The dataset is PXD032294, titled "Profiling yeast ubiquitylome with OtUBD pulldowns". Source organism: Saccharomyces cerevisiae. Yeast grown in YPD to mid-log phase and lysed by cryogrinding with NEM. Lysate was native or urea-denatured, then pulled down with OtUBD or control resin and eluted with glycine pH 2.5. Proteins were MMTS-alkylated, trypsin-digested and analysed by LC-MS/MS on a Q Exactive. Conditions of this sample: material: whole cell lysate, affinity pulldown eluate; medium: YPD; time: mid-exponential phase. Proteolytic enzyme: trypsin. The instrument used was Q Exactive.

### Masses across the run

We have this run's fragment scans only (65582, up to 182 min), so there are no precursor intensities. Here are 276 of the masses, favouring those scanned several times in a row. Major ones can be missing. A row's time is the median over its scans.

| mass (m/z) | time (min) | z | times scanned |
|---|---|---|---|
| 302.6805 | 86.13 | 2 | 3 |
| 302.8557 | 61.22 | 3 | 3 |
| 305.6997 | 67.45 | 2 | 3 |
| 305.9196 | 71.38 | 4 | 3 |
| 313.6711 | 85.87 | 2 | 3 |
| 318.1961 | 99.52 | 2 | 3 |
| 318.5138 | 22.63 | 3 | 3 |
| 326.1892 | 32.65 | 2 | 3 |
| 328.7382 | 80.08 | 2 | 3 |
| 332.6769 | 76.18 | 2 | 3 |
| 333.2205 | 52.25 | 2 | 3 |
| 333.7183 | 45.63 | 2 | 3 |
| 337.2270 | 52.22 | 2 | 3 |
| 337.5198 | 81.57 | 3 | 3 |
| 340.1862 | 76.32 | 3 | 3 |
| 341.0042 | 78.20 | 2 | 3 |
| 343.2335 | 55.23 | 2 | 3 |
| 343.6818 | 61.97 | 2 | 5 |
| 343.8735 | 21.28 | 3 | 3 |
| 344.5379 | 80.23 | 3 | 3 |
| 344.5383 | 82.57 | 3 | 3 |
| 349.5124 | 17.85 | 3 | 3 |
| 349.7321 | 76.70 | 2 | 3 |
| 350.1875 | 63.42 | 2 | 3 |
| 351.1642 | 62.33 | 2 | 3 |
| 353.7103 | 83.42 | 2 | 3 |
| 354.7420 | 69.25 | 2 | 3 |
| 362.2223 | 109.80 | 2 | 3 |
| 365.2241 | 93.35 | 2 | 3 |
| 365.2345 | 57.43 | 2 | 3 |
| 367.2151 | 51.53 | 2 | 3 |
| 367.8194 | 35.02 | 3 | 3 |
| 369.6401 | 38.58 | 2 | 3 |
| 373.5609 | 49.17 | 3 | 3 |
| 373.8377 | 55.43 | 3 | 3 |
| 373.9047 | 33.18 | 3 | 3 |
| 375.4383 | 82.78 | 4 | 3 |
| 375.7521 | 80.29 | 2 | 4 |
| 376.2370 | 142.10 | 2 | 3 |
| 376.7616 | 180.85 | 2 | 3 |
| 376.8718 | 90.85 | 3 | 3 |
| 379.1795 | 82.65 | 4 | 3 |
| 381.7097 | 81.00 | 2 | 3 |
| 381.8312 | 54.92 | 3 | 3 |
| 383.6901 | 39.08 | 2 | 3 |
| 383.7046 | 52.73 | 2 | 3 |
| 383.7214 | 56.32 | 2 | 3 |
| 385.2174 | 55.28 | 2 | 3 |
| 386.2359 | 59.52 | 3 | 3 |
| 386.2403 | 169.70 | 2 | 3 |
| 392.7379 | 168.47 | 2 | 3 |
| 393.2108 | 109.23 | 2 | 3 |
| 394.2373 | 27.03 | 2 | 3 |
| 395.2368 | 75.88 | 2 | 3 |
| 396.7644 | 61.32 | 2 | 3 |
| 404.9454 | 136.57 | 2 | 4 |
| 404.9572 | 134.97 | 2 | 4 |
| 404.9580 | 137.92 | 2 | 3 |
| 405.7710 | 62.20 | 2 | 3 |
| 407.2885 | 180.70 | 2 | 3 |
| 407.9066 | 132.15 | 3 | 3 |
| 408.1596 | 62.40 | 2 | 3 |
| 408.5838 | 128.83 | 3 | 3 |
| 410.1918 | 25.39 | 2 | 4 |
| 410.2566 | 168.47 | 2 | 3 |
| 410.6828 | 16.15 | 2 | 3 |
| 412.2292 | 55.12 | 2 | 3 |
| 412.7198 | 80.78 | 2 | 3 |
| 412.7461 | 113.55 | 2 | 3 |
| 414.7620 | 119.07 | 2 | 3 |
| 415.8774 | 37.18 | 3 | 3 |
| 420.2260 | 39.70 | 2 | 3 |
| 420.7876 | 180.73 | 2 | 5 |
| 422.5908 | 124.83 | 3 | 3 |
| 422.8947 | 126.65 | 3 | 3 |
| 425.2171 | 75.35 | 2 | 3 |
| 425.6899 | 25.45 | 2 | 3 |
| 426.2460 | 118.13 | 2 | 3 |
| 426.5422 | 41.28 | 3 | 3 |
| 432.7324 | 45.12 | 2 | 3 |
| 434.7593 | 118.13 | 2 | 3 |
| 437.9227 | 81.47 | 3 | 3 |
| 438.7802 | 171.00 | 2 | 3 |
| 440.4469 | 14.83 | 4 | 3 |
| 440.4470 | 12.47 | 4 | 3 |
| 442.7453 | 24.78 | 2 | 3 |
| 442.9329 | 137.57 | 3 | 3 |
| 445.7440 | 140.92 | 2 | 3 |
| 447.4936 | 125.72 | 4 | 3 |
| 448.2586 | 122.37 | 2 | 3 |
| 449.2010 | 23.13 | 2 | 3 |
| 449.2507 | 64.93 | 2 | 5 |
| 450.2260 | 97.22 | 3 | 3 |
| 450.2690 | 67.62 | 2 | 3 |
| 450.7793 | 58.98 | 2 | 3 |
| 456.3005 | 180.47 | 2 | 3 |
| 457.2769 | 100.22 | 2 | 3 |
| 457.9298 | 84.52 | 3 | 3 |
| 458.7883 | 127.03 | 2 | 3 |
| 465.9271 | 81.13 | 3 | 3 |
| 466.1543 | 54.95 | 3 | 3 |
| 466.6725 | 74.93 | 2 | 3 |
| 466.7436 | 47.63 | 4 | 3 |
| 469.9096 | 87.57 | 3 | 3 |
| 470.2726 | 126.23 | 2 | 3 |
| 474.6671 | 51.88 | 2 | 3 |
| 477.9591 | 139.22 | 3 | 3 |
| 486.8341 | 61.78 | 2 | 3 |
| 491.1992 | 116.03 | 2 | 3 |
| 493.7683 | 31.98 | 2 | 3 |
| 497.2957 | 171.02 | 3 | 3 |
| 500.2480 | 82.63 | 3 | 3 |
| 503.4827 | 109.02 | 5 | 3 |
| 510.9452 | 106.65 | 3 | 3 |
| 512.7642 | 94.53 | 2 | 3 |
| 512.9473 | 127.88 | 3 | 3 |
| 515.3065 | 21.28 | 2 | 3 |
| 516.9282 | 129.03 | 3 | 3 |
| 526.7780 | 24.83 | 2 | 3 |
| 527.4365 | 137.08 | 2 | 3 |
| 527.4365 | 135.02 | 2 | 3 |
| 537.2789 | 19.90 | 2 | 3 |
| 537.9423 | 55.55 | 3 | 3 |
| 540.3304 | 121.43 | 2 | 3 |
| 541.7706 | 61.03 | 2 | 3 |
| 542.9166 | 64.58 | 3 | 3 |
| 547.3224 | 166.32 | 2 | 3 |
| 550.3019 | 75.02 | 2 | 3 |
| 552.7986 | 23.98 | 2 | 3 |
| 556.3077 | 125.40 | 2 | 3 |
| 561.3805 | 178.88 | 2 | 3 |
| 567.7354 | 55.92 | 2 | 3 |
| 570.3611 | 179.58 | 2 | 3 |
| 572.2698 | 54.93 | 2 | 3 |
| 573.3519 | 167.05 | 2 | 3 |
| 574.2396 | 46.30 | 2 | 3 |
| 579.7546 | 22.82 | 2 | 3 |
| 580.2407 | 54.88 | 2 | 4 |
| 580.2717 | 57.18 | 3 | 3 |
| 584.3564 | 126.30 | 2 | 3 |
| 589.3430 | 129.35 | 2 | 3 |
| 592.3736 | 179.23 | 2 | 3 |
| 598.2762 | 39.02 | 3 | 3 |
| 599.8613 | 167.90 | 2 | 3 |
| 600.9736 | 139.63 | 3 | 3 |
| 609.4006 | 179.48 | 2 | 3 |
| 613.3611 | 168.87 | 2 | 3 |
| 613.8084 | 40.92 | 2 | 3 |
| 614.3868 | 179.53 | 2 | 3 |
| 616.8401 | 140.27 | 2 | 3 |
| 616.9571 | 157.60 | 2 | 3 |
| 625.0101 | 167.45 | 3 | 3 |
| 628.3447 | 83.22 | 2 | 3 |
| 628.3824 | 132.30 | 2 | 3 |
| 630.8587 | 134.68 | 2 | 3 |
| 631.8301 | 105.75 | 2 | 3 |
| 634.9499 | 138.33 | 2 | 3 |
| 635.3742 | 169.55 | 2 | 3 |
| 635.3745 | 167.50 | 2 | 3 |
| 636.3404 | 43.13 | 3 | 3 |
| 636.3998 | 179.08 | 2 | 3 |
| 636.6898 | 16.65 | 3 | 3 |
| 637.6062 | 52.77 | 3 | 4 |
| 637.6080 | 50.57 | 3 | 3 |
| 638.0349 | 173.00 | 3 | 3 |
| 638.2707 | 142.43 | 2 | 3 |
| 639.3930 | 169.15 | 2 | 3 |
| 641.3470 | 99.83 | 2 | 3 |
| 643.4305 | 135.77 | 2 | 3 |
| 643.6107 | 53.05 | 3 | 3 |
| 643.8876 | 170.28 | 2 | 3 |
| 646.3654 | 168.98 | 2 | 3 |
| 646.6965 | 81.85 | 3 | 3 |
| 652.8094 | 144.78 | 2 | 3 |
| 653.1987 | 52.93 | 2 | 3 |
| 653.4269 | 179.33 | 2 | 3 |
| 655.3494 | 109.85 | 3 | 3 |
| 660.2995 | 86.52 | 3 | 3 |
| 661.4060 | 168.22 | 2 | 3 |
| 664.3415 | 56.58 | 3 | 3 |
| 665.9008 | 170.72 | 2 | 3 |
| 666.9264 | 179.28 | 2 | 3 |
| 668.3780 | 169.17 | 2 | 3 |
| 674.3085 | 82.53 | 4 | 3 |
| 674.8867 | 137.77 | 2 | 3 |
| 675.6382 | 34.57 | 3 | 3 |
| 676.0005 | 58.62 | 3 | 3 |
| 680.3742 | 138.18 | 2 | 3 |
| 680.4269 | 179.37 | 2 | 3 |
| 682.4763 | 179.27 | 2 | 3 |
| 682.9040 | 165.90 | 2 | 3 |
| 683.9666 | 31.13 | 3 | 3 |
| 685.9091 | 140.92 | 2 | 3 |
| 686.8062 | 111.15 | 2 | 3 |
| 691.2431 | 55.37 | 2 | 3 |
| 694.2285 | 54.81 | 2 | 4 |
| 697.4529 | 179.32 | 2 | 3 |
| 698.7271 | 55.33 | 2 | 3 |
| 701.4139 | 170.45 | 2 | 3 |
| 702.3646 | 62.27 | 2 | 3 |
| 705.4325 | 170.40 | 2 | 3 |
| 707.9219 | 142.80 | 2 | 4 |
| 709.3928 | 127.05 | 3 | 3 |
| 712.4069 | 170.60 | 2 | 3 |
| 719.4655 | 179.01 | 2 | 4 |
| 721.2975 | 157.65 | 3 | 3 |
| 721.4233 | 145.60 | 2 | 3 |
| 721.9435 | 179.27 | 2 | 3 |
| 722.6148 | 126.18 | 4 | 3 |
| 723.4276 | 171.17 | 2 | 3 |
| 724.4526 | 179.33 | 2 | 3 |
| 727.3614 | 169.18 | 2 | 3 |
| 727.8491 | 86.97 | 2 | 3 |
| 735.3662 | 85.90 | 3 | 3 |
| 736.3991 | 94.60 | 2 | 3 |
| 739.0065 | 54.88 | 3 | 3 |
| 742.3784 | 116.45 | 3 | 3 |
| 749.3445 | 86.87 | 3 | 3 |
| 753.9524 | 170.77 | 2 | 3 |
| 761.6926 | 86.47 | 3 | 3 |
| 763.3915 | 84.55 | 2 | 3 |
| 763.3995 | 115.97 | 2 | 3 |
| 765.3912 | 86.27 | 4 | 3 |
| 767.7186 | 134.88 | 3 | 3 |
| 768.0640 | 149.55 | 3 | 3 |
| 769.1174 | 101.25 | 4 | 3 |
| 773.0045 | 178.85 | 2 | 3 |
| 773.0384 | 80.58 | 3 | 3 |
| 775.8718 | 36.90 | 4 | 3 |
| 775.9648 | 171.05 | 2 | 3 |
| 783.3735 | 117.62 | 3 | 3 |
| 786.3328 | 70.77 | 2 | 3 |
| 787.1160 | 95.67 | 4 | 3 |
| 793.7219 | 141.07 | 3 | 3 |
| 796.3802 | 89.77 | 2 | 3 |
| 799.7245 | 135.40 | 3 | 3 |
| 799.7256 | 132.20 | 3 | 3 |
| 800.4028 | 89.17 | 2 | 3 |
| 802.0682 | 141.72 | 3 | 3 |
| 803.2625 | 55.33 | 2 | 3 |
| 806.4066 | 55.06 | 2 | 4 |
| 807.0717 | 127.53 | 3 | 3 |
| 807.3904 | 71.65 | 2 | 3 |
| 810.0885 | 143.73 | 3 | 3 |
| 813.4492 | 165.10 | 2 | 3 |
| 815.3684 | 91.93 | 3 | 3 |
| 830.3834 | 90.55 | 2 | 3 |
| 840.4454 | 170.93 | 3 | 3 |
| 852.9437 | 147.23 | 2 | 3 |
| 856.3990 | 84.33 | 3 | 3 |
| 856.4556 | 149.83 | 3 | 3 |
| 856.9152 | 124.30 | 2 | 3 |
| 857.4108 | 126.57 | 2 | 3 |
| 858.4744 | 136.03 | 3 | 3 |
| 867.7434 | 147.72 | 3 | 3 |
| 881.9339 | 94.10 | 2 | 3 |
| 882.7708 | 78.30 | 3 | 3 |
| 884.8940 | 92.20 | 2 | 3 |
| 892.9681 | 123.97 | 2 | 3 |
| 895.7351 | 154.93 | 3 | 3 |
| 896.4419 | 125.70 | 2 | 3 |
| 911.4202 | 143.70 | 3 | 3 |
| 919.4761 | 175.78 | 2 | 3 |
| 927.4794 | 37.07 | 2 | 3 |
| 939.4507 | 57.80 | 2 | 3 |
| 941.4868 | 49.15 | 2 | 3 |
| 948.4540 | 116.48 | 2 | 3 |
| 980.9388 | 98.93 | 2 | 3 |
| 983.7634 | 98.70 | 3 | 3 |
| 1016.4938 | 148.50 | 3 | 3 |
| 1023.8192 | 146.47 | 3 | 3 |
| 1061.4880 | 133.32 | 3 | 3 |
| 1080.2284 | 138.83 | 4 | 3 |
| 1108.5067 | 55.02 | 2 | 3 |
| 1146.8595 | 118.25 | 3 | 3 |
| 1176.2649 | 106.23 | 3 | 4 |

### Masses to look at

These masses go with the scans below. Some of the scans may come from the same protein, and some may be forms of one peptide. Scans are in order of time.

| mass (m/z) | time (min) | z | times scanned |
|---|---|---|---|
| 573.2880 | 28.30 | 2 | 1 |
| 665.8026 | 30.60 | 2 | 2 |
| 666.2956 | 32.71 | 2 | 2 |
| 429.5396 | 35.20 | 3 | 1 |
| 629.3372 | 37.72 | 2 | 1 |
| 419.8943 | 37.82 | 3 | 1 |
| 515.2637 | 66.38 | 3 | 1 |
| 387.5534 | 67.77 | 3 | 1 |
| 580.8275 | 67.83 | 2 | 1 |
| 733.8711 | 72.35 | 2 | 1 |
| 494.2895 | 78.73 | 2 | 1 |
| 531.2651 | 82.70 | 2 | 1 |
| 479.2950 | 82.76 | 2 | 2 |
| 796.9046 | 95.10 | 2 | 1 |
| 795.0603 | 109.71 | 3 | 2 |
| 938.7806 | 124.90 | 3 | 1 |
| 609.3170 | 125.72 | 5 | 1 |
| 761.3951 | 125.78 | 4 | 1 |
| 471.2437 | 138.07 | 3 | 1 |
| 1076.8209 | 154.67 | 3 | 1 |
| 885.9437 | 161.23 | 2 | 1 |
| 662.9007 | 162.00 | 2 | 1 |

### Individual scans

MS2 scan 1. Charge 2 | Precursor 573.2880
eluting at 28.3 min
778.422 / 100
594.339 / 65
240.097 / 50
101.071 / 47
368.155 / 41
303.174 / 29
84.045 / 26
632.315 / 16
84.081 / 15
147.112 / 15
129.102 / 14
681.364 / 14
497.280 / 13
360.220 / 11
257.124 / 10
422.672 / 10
Sequences that fit:
1) (-17.03)-QQQPSPHNVK, 99%
From: Guanine nucleotide-binding protein alpha-2 subunit (GPA2, P10823)
Peak identities: {"y1": 147.112, "y3": 360.220, "y4": 497.280, "y5": 594.339, "y6": 681.364, "y7": 778.422, "b2": 240.097, "b3": 368.155, "y1-H2O": 129.102, "a1": 84.045, "internal-QQ": 257.124, "internal-PSPHNV": 632.315, "imm. K-NH3": 84.081, "imm. Q": 101.071}

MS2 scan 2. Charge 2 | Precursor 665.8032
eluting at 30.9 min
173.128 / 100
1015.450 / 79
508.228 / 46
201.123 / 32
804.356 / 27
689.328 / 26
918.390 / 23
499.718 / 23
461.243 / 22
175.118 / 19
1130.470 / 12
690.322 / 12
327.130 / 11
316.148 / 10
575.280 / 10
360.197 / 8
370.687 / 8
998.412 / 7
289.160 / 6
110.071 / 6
Sequences that fit:
1) SLDPNDNNTANR, 99%
From: Ubiquitin-conjugating enzyme E2 1 (UBC1, P21734)
Peak identities: {"y1": 175.118, "y2": 289.160, "y3": 360.197, "y4": 461.243, "y5": 575.280, "y6": 689.328, "y7": 804.356, "y8": 918.390, "y9": 1015.450, "y9++": 508.228, "y10": 1130.470, "b2": 201.123, "b3": 316.148, "y9-NH3": 998.412, "y9-NH3++": 499.718, "a2": 173.128, "internal-DPN": 327.130}

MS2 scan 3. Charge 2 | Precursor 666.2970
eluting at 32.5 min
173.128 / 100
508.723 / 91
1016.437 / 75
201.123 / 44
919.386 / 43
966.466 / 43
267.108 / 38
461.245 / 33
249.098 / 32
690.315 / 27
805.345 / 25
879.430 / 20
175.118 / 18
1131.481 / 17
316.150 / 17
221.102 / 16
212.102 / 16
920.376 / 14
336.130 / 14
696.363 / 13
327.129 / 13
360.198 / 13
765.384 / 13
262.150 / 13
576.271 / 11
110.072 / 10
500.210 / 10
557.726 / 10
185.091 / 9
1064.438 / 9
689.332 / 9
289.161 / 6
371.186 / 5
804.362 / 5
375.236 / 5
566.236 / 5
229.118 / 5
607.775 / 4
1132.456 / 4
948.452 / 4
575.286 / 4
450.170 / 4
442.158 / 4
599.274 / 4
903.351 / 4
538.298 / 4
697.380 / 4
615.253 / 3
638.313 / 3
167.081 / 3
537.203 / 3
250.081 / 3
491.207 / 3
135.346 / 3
Relative to scan 2, the neutral mass is about 0.99 Da heavier. Shared peaks include that scan's b2, b3, y1, y2, y3 and y4. Moved by the same mass: that scan's y5 to 576.271, y6 to 690.315, y7 to 805.345, y8 to 919.386, y9 to 1016.437.
Sequences that fit:
1) SLDPNDNN(+0.98)TANR, 60%
2) SLDPNDN(+0.98)NTANR, 30%
3) SLDPN(+0.98)DNNTANR, 10%
From: Ubiquitin-conjugating enzyme E2 1 (UBC1, P21734)
Peak identities (first sequence): {"y1": 175.118, "y2": 289.161, "y3": 360.198, "y4": 461.245, "y5": 576.271, "y6": 690.315, "y7": 805.345, "y8": 919.386, "y9": 1016.437, "y9++": 508.723, "y10++": 566.236, "b2": 201.123, "b3": 316.150, "y9-NH3++": 500.210, "y10-NH3++": 557.726, "a2": 173.128, "internal-PN": 212.102, "internal-LD": 229.118, "internal-DPN": 327.129, "internal-DPND": 442.158}

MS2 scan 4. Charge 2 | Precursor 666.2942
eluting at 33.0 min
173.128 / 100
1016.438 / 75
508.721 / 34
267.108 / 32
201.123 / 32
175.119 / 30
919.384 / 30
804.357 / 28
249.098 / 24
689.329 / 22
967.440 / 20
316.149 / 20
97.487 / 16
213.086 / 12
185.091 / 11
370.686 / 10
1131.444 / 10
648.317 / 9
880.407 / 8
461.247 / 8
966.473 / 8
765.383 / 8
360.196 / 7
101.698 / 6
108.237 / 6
Against scan 2, the neutral mass is about 0.98 Da heavier. Recurring here: that scan's b2, b3, y1, y3, y4, y6 and y7. Shifted by that mass, divided by the ion's charge: that scan's y8 to 919.384, y9 to 1016.438, y9++ to 508.721.
Sequences that fit:
1) SLDPN(+0.98)DNNTANR, 99%
From: Ubiquitin-conjugating enzyme E2 1 (UBC1, P21734)
Peak identities: {"y1": 175.119, "y3": 360.196, "y4": 461.247, "y6": 689.329, "y7": 804.357, "y8": 919.384, "y9": 1016.438, "y9++": 508.721, "b2": 201.123, "b3": 316.149, "a2": 173.128, "internal-DP-CO": 185.091, "internal-DP": 213.086}

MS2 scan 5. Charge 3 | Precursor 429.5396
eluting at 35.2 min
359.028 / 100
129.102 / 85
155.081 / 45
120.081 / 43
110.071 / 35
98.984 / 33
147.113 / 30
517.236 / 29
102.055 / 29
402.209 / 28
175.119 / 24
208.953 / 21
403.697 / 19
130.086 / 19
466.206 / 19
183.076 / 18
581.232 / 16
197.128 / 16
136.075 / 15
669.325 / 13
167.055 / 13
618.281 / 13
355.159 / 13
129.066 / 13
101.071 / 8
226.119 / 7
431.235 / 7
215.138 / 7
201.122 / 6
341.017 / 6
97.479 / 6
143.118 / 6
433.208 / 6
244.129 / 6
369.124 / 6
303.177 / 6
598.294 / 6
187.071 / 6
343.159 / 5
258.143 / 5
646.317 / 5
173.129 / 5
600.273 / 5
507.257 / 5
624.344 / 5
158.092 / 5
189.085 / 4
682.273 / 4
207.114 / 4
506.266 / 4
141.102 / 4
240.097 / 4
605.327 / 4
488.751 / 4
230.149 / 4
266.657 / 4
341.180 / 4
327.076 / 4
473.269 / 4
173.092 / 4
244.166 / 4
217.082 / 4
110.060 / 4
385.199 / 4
Sequences that fit:
1) TKEFVTDGSM(+15.99)R, 80%
2) TEKFVTDGSM(+15.99)R, 10%
From: Y' element ATP-dependent helicase protein 1 copy 5 (YRF1-5, P0CX21) (or a close relative), if the peptide is right
Peak identities (first sequence): {"y1": 175.119, "y4": 466.206, "y5": 581.232, "y6": 682.273, "b2": 230.149, "b5": 605.327, "y1-NH3": 158.092, "y4-CH4SO": 402.209, "y5-CH4SO": 517.236, "y6-CH4SO": 618.281, "b3-H2O": 341.180, "imm. E": 102.055, "imm. F": 120.081}

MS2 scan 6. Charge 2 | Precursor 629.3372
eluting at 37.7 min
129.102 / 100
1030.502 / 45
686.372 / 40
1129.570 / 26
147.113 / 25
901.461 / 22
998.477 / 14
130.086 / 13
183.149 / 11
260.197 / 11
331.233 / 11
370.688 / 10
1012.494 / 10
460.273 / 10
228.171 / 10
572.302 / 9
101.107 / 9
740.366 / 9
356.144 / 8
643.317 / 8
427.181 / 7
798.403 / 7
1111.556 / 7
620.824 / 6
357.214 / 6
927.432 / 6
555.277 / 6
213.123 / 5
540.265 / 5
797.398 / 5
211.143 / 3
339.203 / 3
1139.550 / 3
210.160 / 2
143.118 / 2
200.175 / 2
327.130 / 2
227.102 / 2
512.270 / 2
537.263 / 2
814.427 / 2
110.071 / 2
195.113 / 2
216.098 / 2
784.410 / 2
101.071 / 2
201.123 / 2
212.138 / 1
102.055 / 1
Sequences that fit:
1) KVESQPEEALK, 99%
From: Y' element ATP-dependent helicase protein 1 copy 5 (YRF1-5, P0CX21) (or a close relative)
Peak identities: {"y1": 147.113, "y2": 260.197, "y3": 331.233, "y4": 460.273, "y6": 686.372, "y7": 814.427, "y8": 901.461, "y9": 1030.502, "y10": 1129.570, "b2": 228.171, "b3": 357.214, "b5": 572.302, "b7": 798.403, "b8": 927.432, "b9": 998.477, "b10": 1111.556, "y1-H2O": 129.102, "y1-NH3": 130.086, "y7-NH3": 797.398, "y9-H2O": 1012.494, "b2-H2O": 210.160, "b2-NH3": 211.143, "b3-H2O": 339.203, "b5-NH3": 555.277, "a1": 101.107, "a2": 200.175, "prec-NH3++": 620.824, "internal-SQ": 216.098, "internal-PE": 227.102, "internal-PEE": 356.144, "internal-PEEA": 427.181, "internal-PEEAL": 540.265, "imm. Q": 101.071, "imm. E": 102.055}

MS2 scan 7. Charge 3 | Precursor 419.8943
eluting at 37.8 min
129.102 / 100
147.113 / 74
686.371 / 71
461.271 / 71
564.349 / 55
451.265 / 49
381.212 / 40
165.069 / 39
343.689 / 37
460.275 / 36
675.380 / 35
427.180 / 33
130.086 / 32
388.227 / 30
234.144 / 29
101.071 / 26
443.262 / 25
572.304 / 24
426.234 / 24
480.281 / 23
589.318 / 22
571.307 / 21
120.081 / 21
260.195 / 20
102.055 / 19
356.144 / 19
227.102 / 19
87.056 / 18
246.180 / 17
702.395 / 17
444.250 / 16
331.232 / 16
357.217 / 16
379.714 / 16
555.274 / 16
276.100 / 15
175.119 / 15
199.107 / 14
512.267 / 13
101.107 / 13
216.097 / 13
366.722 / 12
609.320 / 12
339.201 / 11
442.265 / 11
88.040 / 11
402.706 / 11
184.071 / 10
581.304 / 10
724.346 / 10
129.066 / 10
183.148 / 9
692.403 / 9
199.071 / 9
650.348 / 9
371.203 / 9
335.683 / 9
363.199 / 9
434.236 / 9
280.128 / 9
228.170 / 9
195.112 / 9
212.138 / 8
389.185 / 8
The same neutral mass as scan 6, at another charge and at about the same time. The peaks in common include scan 6's b2, b3, b5, y1, y2, y3, y4 and y6.
Sequences that fit:
1) KVESQPEEALK, 99%
From: Y' element ATP-dependent helicase protein 1 copy 5 (YRF1-5, P0CX21) (or a close relative)
Peak identities: {"y1": 147.113, "y2": 260.195, "y3": 331.232, "y4": 460.275, "y5": 589.318, "y6": 686.371, "y6++": 343.689, "b2": 228.170, "b3": 357.217, "b4": 444.250, "b5": 572.304, "y1-H2O": 129.102, "y1-NH3": 130.086, "y4-H2O": 442.265, "y5-H2O": 571.307, "b3-H2O": 339.201, "b4-H2O": 426.234, "b5-NH3": 555.274, "a1": 101.107, "internal-PEE": 356.144, "internal-PEEA": 427.180, "imm. Q": 101.071, "imm. E": 102.055}
Probably co-isolated: NDEVFSK (2+), giving y2 234.144, y3 381.212, y4 480.281, y5 609.320, y6 724.346

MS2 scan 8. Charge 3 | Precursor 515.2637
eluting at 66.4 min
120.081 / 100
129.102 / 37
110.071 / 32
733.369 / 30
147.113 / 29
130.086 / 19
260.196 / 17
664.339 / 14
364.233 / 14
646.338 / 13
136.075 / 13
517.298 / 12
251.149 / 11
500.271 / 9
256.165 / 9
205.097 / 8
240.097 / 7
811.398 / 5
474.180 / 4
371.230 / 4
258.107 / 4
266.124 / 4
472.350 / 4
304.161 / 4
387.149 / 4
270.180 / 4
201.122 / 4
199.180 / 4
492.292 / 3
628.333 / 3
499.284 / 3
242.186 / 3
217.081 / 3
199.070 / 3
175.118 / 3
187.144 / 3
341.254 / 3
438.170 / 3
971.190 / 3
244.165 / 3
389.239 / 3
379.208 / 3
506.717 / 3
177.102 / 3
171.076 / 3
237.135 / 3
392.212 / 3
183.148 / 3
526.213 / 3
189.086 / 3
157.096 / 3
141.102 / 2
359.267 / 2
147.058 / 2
Sequences that fit:
1) ILHQN(+0.98)GFSEQEIK, 98%
From: Guanine nucleotide-binding protein alpha-2 subunit (GPA2, P10823)
Peak identities: {"y1": 147.113, "y2": 260.196, "y3": 389.239, "y4": 517.298, "y5": 646.338, "y6": 733.369, "b3": 364.233, "b4": 492.292, "b5++": 304.161, "b6": 664.339, "y1-H2O": 129.102, "y1-NH3": 130.086, "y2-H2O": 242.186, "y3-H2O": 371.230, "y4-H2O": 499.284, "y4-NH3": 500.271, "y5-H2O": 628.333, "a2": 199.180, "internal-GF-CO": 177.102, "internal-SE-CO": 189.086, "internal-SE-H2O": 199.070, "internal-GF": 205.097, "internal-SE": 217.081, "internal-EQ-H2O": 240.097, "internal-LH": 251.149, "internal-EQ": 258.107, "internal-HQ": 266.124, "internal-LHQ": 379.208, "internal-EQE": 387.149, "internal-HQN(+0.98)G": 438.170, "internal-SEQE": 474.180, "imm. H": 110.071, "imm. F": 120.081}

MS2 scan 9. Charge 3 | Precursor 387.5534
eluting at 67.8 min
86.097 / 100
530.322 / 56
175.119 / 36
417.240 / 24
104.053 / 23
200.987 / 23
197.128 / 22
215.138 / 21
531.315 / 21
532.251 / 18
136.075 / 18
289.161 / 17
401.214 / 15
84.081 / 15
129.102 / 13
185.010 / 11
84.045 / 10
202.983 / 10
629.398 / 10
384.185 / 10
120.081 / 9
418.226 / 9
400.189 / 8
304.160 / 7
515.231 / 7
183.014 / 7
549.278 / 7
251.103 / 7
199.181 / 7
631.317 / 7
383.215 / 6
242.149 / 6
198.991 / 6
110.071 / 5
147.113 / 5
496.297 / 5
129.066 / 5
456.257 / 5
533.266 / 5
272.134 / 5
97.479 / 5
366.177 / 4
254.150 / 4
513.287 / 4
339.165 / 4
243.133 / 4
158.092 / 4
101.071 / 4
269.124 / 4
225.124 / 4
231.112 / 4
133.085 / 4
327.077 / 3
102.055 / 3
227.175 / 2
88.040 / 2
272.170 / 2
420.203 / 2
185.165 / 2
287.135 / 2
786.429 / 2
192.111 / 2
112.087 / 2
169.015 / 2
Sequences that fit:
1) KGSQMVLLER, 99%
From: Y' element ATP-dependent helicase protein 1 copy 5 (YRF1-5, P0CX21) (or a close relative)
Peak identities: {"y1": 175.119, "y2": 304.160, "y3": 417.240, "y4": 530.322, "y5": 629.398, "b4": 401.214, "b5": 532.251, "b6": 631.317, "y1-NH3": 158.092, "y2-NH3": 287.135, "b4-NH3": 384.185, "b5-NH3": 515.231, "internal-LL-CO": 199.181, "internal-LE-CO": 215.138, "internal-LE-H2O": 225.124, "internal-LL": 227.175, "internal-LE": 243.133, "imm. E-H2O": 84.045, "imm. K-NH3": 84.081, "imm. L/I": 86.097, "imm. Q": 101.071, "imm. E": 102.055, "imm. M": 104.053, "imm. R-NH3": 112.087}

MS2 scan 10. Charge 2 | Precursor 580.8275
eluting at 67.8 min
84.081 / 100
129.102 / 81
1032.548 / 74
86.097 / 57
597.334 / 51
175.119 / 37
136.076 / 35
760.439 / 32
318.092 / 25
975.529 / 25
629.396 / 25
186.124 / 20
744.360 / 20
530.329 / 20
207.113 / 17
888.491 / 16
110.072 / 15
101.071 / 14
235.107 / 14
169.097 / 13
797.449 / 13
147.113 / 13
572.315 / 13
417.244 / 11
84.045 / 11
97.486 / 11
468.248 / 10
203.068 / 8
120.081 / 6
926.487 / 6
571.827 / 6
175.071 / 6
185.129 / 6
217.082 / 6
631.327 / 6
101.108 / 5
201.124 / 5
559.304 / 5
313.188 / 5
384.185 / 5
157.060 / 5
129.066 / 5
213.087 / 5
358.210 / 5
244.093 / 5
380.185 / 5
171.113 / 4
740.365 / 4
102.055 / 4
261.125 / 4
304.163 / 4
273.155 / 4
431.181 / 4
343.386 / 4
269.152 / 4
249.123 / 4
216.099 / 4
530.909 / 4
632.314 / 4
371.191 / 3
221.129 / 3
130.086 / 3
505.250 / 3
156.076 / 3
The same neutral mass as scan 9, in a different charge state and at about the same time. Recurring here: scan 9's b6, y1, y2, y3, y4 and y5.
Sequences that fit:
1) KGSQMVLLER, 99%
From: Y' element ATP-dependent helicase protein 1 copy 5 (YRF1-5, P0CX21) (or a close relative)
Peak identities: {"y1": 175.119, "y2": 304.163, "y3": 417.244, "y4": 530.329, "y5": 629.396, "y6": 760.439, "y7": 888.491, "y8": 975.529, "y9": 1032.548, "b2": 186.124, "b3": 273.155, "b6": 631.327, "b2-NH3": 169.097, "b4-NH3": 384.185, "a1": 101.108, "prec-H2O++": 571.827, "prec-NH3++": 572.315, "imm. E-H2O": 84.045, "imm. K-NH3": 84.081, "imm. L/I": 86.097, "imm. Q": 101.071, "imm. E": 102.055}

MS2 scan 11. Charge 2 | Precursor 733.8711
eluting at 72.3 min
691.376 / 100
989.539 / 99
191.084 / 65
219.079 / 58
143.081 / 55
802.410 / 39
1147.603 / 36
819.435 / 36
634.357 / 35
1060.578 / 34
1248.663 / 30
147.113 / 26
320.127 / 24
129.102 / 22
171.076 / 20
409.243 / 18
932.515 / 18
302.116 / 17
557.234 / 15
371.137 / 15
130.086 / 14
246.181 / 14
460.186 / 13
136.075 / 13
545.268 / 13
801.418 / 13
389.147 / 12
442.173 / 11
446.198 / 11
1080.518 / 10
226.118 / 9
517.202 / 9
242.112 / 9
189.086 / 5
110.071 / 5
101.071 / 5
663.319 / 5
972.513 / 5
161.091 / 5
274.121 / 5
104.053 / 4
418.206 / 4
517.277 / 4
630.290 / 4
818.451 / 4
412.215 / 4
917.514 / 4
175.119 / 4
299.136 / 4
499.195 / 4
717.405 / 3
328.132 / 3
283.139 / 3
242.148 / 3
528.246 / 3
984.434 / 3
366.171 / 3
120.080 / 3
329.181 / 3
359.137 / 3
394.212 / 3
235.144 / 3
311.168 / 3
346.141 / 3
Sequences that fit:
1) SMTSAGLQGPQYVK, 99%
From: Y' element ATP-dependent helicase protein 1 copy 5 (YRF1-5, P0CX21) (or a close relative)
Peak identities: {"y1": 147.113, "y2": 246.181, "y3": 409.243, "y5": 634.357, "y6": 691.376, "y7": 819.435, "y8": 932.515, "y9": 989.539, "y10": 1060.578, "y11": 1147.603, "y12": 1248.663, "b2": 219.079, "b3": 320.127, "y1-H2O": 129.102, "y1-NH3": 130.086, "y7-NH3": 802.410, "y9-NH3": 972.513, "b3-H2O": 302.116, "b4-H2O": 389.147, "b5-H2O": 460.186, "b6-H2O": 517.202, "b7-H2O": 630.290, "a2": 191.084, "internal-TS-CO": 161.091, "internal-TS-H2O": 171.076, "internal-TS": 189.086, "internal-PQ": 226.118, "internal-LQ": 242.148, "internal-QGP": 283.139, "internal-SAGL": 329.181, "imm. Q": 101.071, "imm. M": 104.053, "imm. Y": 136.075}

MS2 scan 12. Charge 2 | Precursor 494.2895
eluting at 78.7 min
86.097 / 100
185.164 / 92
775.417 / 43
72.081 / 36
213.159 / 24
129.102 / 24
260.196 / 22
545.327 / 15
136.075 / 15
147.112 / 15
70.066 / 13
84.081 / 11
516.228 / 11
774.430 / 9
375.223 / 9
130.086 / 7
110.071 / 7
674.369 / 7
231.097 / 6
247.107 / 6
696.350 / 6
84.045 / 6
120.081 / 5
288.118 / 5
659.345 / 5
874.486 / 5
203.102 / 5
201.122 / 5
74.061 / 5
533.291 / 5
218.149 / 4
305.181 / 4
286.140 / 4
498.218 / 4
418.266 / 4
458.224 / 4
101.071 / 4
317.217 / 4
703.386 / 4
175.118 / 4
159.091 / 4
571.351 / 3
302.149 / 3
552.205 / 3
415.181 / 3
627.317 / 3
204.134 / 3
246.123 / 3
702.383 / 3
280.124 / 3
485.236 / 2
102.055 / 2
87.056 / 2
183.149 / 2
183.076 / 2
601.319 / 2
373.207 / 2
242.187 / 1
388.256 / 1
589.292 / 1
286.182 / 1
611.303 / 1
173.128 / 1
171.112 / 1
Sequences that fit:
1) LVTEGIDIK, 99%
From: Y' element ATP-dependent helicase protein 1 copy 5 (YRF1-5, P0CX21) (or a close relative)
Peak identities: {"y1": 147.112, "y2": 260.196, "y3": 375.223, "y5": 545.327, "y6": 674.369, "y7": 775.417, "y8": 874.486, "b2": 213.159, "y1-H2O": 129.102, "y1-NH3": 130.086, "y2-H2O": 242.187, "a2": 185.164, "internal-GI": 171.112, "internal-VT-CO": 173.128, "internal-VT": 201.122, "internal-TE-CO": 203.102, "internal-TE": 231.097, "internal-GID": 286.140, "internal-TEG": 288.118, "internal-EGID": 415.181, "imm. V": 72.081, "imm. T": 74.061, "imm. E-H2O": 84.045, "imm. K-NH3": 84.081, "imm. L/I": 86.097, "imm. E": 102.055}

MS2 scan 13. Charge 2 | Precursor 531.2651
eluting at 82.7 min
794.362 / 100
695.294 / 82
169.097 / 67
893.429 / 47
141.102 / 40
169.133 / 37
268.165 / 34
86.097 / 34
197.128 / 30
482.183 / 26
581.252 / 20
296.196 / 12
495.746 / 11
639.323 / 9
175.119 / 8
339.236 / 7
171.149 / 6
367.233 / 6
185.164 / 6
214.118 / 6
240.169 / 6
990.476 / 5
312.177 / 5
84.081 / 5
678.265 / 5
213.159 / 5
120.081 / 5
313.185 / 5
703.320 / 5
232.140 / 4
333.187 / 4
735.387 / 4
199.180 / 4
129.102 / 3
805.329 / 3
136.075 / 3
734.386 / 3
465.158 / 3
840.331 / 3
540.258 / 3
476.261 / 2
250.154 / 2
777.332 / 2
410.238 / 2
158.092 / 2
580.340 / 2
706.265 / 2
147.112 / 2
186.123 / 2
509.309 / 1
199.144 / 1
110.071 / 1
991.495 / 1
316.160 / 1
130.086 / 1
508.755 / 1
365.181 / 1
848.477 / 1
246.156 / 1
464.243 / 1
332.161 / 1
Sequences that fit:
1) APVVNVC(+45.99)TGR, 99%
From: Alpha-1,2-mannosyltransferase ALG9 (ALG9, P53868)
Peak identities: {"y1": 175.119, "y2": 232.140, "y3": 333.187, "y4": 482.183, "y5": 581.252, "y6": 695.294, "y7": 794.362, "y8": 893.429, "y9": 990.476, "y9++": 495.746, "b2": 169.097, "b3": 268.165, "b4": 367.233, "b6": 580.340, "y1-NH3": 158.092, "y3-NH3": 316.160, "y4-NH3": 465.158, "y6-NH3": 678.265, "y7-NH3": 777.332, "b3-H2O": 250.154, "a2": 141.102, "a3": 240.169, "a4": 339.236, "internal-PV-CO": 169.133, "internal-VV-CO": 171.149, "internal-VN-CO": 186.123, "internal-PV": 197.128, "internal-VV": 199.144, "internal-VN": 214.118, "internal-PVV": 296.196, "internal-VVN": 313.185, "internal-PVVN": 410.238, "internal-PVVNV": 509.309}

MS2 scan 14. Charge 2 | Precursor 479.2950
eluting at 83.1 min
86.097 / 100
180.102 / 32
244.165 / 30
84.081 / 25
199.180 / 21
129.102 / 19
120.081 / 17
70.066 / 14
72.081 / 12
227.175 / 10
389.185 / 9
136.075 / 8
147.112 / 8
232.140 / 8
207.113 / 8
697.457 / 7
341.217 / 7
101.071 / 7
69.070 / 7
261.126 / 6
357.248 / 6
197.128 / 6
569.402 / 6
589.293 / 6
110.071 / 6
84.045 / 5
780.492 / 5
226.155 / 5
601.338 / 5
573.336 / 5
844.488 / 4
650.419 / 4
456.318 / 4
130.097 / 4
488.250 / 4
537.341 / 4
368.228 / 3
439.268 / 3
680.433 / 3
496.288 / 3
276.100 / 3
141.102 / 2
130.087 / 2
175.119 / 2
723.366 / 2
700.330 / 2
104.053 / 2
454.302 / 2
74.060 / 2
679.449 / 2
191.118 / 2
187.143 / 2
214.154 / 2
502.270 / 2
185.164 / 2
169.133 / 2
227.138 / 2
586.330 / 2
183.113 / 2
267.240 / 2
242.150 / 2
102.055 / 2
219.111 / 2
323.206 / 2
Sequences that fit:
1) IM(+15.99)QIVLPK, 99%
From: Alpha-1,2-mannosyltransferase ALG9 (ALG9, P53868)
Peak identities: {"y1": 147.112, "y2": 244.165, "y3": 357.248, "y4": 456.318, "y5": 569.402, "y6": 697.457, "y7": 844.488, "b2": 261.126, "b3": 389.185, "b4": 502.270, "b5": 601.338, "y1-H2O": 129.102, "y1-NH3": 130.087, "y2-H2O": 226.155, "y2-NH3": 227.138, "y6-NH3": 680.433, "y7-CH4SO": 780.492, "b2-CH4SO": 197.128, "b5-CH4SO": 537.341, "b6-CH4SO": 650.419, "internal-QI-CO": 214.154, "internal-QI": 242.150, "internal-M(+15.99)Q": 276.100, "internal-QIV": 341.217, "internal-QIVL": 454.302, "internal-M(+15.99)QIV": 488.250, "imm. P": 70.066, "imm. V": 72.081, "imm. Q-NH3": 84.045, "imm. K-NH3": 84.081, "imm. L/I": 86.097, "imm. Q": 101.071, "imm. M": 104.053}

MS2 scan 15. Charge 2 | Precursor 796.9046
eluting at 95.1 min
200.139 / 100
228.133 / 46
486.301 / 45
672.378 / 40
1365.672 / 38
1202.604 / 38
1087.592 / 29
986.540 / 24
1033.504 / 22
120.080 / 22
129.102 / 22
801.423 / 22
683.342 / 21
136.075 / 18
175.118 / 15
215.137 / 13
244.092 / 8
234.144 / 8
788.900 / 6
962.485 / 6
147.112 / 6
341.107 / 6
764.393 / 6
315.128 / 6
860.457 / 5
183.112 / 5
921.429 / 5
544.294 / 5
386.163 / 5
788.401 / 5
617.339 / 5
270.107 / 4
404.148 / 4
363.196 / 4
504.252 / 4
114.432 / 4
Sequences that fit:
1) NIYDTGKEWPITR, 99%
From: Alpha-1,2-mannosyltransferase ALG9 (ALG9, P53868)
Peak identities: {"y1": 175.118, "y4": 486.301, "y5": 672.378, "y6": 801.423, "y8": 986.540, "y9": 1087.592, "y9++": 544.294, "y10": 1202.604, "y11": 1365.672, "y11++": 683.342, "b2": 228.133, "b8": 921.429, "a2": 200.139, "internal-IT": 215.137, "imm. Y": 136.075}

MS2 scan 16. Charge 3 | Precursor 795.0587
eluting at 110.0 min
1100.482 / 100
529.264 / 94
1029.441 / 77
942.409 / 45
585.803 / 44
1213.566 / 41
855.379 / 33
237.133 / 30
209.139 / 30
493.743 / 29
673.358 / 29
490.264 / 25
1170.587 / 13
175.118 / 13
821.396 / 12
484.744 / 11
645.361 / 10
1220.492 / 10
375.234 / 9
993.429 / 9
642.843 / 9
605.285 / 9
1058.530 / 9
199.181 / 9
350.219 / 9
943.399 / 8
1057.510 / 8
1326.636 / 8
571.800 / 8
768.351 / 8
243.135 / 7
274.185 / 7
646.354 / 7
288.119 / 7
Sequences that fit:
1) HVIWHPSEALLASSSYDDTVR, 99%
From: Cytosolic iron-sulfur protein assembly protein 1 (CIA1, Q05583)
Peak identities: {"y1": 175.118, "y2": 274.185, "y3": 375.234, "y4": 490.264, "y5": 605.285, "y6": 768.351, "y7": 855.379, "y8": 942.409, "y9": 1029.441, "y10": 1100.482, "y11": 1213.566, "y12": 1326.636, "b2": 237.133, "b3": 350.219, "b5": 673.358, "b8++": 493.743, "b9": 1057.510, "b9++": 529.264, "b10": 1170.587, "b10++": 585.803, "b8-H2O++": 484.744, "a2": 209.139, "a5": 645.361, "internal-SEA": 288.119}

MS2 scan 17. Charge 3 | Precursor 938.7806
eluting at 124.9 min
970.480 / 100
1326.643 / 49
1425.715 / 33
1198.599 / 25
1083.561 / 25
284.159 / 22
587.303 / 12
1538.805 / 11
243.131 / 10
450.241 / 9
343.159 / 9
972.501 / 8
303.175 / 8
Sequences that fit:
1) STLEENEEEDVLVQDIPNTAHFQR at M+1, 90%
From: Protein BCK2 (BCK2, P33306)
Peak identities: {"y2": 303.175, "y3": 450.241, "y4": 587.303, "y8": 970.480, "y9": 1083.561, "y10": 1198.599, "y11": 1326.643, "y12": 1425.715, "y13": 1538.805, "b3-H2O": 284.159, "internal-LE": 243.131, "internal-VQD": 343.159}

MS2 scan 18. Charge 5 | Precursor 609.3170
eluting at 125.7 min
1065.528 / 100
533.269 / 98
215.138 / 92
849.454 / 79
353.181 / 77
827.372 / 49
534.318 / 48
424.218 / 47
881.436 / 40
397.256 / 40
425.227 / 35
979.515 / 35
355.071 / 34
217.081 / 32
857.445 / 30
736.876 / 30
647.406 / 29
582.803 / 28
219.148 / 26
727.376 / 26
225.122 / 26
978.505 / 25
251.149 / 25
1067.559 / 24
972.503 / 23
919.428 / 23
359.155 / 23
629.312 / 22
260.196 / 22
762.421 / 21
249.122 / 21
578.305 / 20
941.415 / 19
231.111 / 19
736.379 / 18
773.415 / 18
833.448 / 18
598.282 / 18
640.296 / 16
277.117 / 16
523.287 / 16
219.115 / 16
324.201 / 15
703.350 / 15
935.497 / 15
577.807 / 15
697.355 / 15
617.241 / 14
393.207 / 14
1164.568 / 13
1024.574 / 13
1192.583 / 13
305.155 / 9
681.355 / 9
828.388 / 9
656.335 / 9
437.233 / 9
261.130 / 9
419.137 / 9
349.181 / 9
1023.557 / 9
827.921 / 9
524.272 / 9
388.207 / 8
Sequences that fit:
1) EIQAVKDDPAAHITLEFVSESDIHHLK, 90%
From: Ubiquitin-conjugating enzyme E2 1 (UBC1, P21734)
Peak identities: {"y2": 260.196, "y3": 397.256, "y4": 534.318, "y5": 647.406, "y5++": 324.201, "y6": 762.421, "y7": 849.454, "y7++": 425.227, "y8": 978.505, "y9": 1065.528, "y9++": 533.269, "y10++": 582.803, "y11++": 656.335, "y14++": 827.921, "y17-H2O++": 979.515, "b2-H2O": 225.122, "b3-H2O": 353.181, "b4-H2O": 424.218, "b5-H2O": 523.287, "b5-NH3": 524.272, "b8-H2O": 881.436, "b12-H2O++": 629.312, "b14-H2O++": 736.379, "b14-NH3++": 736.876, "b16-H2O++": 857.445, "a2": 215.138, "internal-SE": 217.081, "internal-EF-CO": 249.122, "internal-HI": 251.149, "internal-EF": 277.117, "internal-KDD": 359.155, "internal-IHH": 388.207, "internal-SESD": 419.137}

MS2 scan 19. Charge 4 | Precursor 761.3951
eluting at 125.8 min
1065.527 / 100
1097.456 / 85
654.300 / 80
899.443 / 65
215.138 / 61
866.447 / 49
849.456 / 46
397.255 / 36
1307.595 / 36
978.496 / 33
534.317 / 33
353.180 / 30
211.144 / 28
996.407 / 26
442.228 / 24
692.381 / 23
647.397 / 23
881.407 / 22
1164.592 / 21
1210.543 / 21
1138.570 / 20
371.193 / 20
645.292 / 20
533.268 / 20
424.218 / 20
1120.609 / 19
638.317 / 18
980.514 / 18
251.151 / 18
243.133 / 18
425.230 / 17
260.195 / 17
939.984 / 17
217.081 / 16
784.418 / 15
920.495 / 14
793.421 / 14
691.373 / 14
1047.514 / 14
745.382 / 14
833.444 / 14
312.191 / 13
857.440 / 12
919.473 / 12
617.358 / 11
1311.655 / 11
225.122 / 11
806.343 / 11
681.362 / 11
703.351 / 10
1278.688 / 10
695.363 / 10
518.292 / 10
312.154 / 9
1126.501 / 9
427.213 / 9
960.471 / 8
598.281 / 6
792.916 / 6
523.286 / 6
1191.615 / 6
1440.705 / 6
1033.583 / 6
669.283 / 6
Same neutral mass as scan 18, at another charge and at about the same time. Shared peaks include scan 18's y3, y4, y5, y7, y7++, y8, y9 and y9++.
Sequences that fit:
1) EIQAVKDDPAAHITLEFVSESDIHHLK, 99%
From: Ubiquitin-conjugating enzyme E2 1 (UBC1, P21734)
Peak identities: {"y2": 260.195, "y3": 397.255, "y4": 534.317, "y5": 647.397, "y7": 849.456, "y7++": 425.230, "y8": 978.496, "y9": 1065.527, "y9++": 533.268, "y10": 1164.592, "y11": 1311.655, "y12": 1440.705, "b2": 243.133, "b3": 371.193, "b4": 442.228, "b7": 784.418, "b8": 899.443, "b11": 1138.570, "b12++": 638.317, "b14++": 745.382, "b16++": 866.447, "b17++": 939.984, "y9-H2O": 1047.514, "b2-H2O": 225.122, "b3-H2O": 353.180, "b4-H2O": 424.218, "b5-H2O": 523.286, "b15-H2O++": 792.916, "b16-H2O++": 857.440, "b18-H2O++": 980.514, "a2": 215.138, "internal-SE": 217.081, "internal-HI": 251.151}

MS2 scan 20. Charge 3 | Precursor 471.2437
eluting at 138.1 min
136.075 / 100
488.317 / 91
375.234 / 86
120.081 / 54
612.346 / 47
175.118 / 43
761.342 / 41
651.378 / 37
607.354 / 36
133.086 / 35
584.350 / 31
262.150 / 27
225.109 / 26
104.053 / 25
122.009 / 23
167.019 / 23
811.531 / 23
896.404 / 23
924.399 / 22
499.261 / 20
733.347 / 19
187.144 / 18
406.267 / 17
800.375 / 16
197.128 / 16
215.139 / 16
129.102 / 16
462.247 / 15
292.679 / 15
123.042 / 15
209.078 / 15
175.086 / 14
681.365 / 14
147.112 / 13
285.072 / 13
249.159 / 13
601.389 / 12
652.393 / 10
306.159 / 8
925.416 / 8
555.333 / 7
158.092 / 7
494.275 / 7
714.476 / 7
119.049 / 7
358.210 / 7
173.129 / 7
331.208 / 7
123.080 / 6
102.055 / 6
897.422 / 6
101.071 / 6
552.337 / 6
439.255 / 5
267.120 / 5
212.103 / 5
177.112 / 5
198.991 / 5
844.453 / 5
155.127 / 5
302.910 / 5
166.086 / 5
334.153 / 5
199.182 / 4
Sequences that fit:
1) LRDGGLC(+45.99)YLLSR, 99%
From: Y' element ATP-dependent helicase protein 1 copy 5 (YRF1-5, P0CX21) (or a close relative)
Peak identities: {"y1": 175.118, "y2": 262.150, "y3": 375.234, "y4": 488.317, "y5": 651.378, "y6": 800.375, "b5": 499.261, "b6": 612.346, "b7": 761.342, "b8": 924.399, "y1-NH3": 158.092, "y3-NH3": 358.210, "a6": 584.350, "a7": 733.347, "a8": 896.404, "imm. Y": 136.075}

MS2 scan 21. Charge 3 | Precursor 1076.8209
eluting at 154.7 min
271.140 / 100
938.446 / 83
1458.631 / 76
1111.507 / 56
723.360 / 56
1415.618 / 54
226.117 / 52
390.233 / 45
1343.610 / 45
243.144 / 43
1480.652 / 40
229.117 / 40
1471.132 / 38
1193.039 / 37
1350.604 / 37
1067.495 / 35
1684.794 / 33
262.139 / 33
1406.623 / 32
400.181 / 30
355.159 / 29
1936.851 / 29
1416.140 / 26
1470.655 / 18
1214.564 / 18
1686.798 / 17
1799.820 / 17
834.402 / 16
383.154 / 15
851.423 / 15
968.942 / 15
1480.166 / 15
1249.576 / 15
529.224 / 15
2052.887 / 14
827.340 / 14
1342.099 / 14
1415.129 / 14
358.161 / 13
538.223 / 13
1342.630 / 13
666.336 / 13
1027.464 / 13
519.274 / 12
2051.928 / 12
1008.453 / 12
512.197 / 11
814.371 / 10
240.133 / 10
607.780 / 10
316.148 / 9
Sequences that fit:
1) GNVEESDLYGIDHDLIDEFESQGFEKDK, 99%
From: Ubiquitin-conjugating enzyme E2 1 (UBC1, P21734)
Peak identities: {"y2": 262.139, "y3": 390.233, "y4": 519.274, "y5": 666.336, "y6": 723.360, "y7": 851.423, "y8": 938.446, "y9": 1067.495, "y10": 1214.564, "y10++": 607.780, "y11": 1343.610, "y12": 1458.631, "y14": 1684.794, "y15": 1799.820, "y16": 1936.851, "y16++": 968.942, "y17": 2051.928, "y19++": 1111.507, "y20++": 1193.039, "y21++": 1249.576, "y23++": 1350.604, "y24++": 1415.129, "b3": 271.140, "b4": 400.181, "b5": 529.224, "y7-NH3": 834.402, "y23-NH3++": 1342.099, "y24-NH3++": 1406.623, "y25-H2O++": 1470.655, "y25-NH3++": 1471.132, "b4-NH3": 383.154, "b5-NH3": 512.197, "b8-NH3": 827.340, "a3": 243.144, "internal-VE": 229.117, "internal-SDL": 316.148, "internal-VEE": 358.161}

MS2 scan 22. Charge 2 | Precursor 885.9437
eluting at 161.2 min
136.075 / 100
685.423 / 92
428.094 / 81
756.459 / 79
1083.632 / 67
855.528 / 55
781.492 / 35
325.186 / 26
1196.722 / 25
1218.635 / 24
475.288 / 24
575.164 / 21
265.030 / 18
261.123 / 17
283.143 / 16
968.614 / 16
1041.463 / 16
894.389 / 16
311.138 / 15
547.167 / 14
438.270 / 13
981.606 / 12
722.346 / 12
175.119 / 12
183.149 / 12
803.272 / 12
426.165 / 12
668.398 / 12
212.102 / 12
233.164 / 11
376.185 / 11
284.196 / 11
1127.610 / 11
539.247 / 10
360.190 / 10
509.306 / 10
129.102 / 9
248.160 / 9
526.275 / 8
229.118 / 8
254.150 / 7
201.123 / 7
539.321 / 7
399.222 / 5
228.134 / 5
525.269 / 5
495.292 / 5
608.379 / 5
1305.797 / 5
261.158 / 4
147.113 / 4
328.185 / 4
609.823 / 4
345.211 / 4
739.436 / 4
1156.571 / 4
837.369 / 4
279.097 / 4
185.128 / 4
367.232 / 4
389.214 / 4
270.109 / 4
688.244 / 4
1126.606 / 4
Sequences that fit:
1) C(+45.99)DYFIDIVAPINLTK, 99%
From: Alpha-1,2-mannosyltransferase ALG9 (ALG9, P53868)
Peak identities: {"y1": 147.113, "y2": 248.160, "y4": 475.288, "y6": 685.423, "y7": 756.459, "y8": 855.528, "y9": 968.614, "y10": 1083.632, "y11": 1196.722, "b2": 265.030, "b3": 428.094, "b4": 575.164, "b5": 688.244, "b6": 803.272, "y1-H2O": 129.102, "y6-NH3": 668.398, "y7-NH3": 739.436, "a4": 547.167, "internal-ID-CO": 201.123, "internal-IN": 228.134, "internal-ID": 229.118, "internal-FI-CO": 233.164, "internal-FI": 261.158, "internal-DY": 279.097, "internal-YF-CO": 283.143, "internal-IVA": 284.196, "internal-YF": 311.138, "internal-PIN": 325.186, "internal-DIV": 328.185, "internal-FID": 376.185, "internal-DIVA": 399.222, "internal-DYF": 426.165, "internal-PINL": 438.270, "internal-DYFI": 539.247, "internal-PINLT": 539.321, "imm. Y": 136.075}

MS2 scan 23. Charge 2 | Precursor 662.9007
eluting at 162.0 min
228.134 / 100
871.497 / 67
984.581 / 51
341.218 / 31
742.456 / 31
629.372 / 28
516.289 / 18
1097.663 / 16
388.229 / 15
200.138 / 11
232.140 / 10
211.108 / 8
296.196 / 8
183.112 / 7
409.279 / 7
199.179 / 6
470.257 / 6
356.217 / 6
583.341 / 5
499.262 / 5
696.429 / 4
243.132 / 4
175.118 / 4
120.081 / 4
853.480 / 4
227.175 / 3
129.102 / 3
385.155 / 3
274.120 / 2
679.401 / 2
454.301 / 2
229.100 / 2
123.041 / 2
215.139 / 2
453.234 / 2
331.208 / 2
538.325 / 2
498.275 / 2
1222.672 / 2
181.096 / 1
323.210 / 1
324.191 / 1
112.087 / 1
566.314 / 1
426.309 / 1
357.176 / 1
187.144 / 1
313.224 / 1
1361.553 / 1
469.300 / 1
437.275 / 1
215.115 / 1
Sequences that fit:
1) LNIIELIQGVGR, 99%
From: Y' element ATP-dependent helicase protein 1 copy 5 (YRF1-5, P0CX21) (or a close relative)
Peak identities: {"y1": 175.118, "y2": 232.140, "y3": 331.208, "y4": 388.229, "y5": 516.289, "y6": 629.372, "y7": 742.456, "y8": 871.497, "y9": 984.581, "y10": 1097.663, "b2": 228.134, "b3": 341.218, "b4": 454.301, "b5": 583.341, "b6": 696.429, "y2-NH3": 215.115, "y5-NH3": 499.262, "y8-H2O": 853.480, "b2-NH3": 211.108, "b3-H2O": 323.210, "b3-NH3": 324.191, "b4-NH3": 437.275, "b5-NH3": 566.314, "b6-NH3": 679.401, "a2": 200.138, "a3": 313.224, "a4": 426.309, "internal-II-CO": 199.179, "internal-IE-CO": 215.139, "internal-II": 227.175, "internal-IE": 243.132, "internal-IIE": 356.217, "internal-IIEL": 469.300, "internal-NIIE": 470.257, "imm. R-NH3": 112.087}

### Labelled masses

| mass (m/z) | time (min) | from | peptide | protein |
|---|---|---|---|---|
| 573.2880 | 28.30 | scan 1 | (-17.03)-QQQPSPHNVK | GPA2 |
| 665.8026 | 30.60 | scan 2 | SLDPNDNNTANR | UBC1 |
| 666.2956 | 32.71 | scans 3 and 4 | SLDPN(+0.98)DNNTANR | UBC1 |
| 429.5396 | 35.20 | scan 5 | TKEFVTDGSM(+15.99)R (uncertain) | YRF1-5 (or a close relative), if the peptide is right |
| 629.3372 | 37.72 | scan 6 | KVESQPEEALK | YRF1-5 (or a close relative) |
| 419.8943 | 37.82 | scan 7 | KVESQPEEALK | YRF1-5 (or a close relative) |
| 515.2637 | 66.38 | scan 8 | ILHQN(+0.98)GFSEQEIK | GPA2 |
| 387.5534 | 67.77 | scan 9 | KGSQMVLLER | YRF1-5 (or a close relative) |
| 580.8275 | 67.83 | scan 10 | KGSQMVLLER | YRF1-5 (or a close relative) |
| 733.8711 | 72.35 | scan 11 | SMTSAGLQGPQYVK | YRF1-5 (or a close relative) |
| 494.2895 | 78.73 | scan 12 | LVTEGIDIK | YRF1-5 (or a close relative) |
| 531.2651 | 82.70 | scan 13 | APVVNVC(+45.99)TGR | ALG9 |
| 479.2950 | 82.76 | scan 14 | IM(+15.99)QIVLPK | ALG9 |
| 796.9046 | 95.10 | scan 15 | NIYDTGKEWPITR | ALG9 |
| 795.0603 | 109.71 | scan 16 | HVIWHPSEALLASSSYDDTVR | CIA1 |
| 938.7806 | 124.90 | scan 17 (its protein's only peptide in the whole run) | STLEENEEEDVLVQDIPNTAHFQR at M+1 | BCK2 (rests on one peptide) |
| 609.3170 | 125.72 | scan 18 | EIQAVKDDPAAHITLEFVSESDIHHLK | UBC1 |
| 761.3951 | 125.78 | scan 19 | EIQAVKDDPAAHITLEFVSESDIHHLK | UBC1 |
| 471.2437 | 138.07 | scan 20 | LRDGGLC(+45.99)YLLSR | YRF1-5 (or a close relative) |
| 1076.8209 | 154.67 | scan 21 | GNVEESDLYGIDHDLIDEFESQGFEKDK | UBC1 |
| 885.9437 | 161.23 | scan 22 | C(+45.99)DYFIDIVAPINLTK | ALG9 |
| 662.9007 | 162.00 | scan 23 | LNIIELIQGVGR | YRF1-5 (or a close relative) |

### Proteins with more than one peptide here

- Scans 1 and 8: 2 peptides of Guanine nucleotide-binding protein alpha-2 subunit (GPA2, P10823). These scans cover residues 57-66 and 145-157 of its 449 residues.
- Scans 2, 3, 4, 18, 19 and 21: 3 peptides of Ubiquitin-conjugating enzyme E2 1 (UBC1, P21734). These scans cover residues 10-36, 158-185 and 197-208 of its 215 residues.
- Scans 6, 7, 9, 10, 11, 12, 20 and 23: 6 peptides of Y' element ATP-dependent helicase protein 1 copy 5 (YRF1-5, P0CX21). These scans cover residues 1021-1031, 1101-1109, 1121-1144, 1427-1436 and 1655-1668 of its 1796 residues. Each could also come from a close relative. Scan 5 may belong here too.
- Scans 13, 14, 15 and 22: 4 peptides of Alpha-1,2-mannosyltransferase ALG9 (ALG9, P53868). These scans cover residues 393-402, 455-482 and 524-531 of its 555 residues.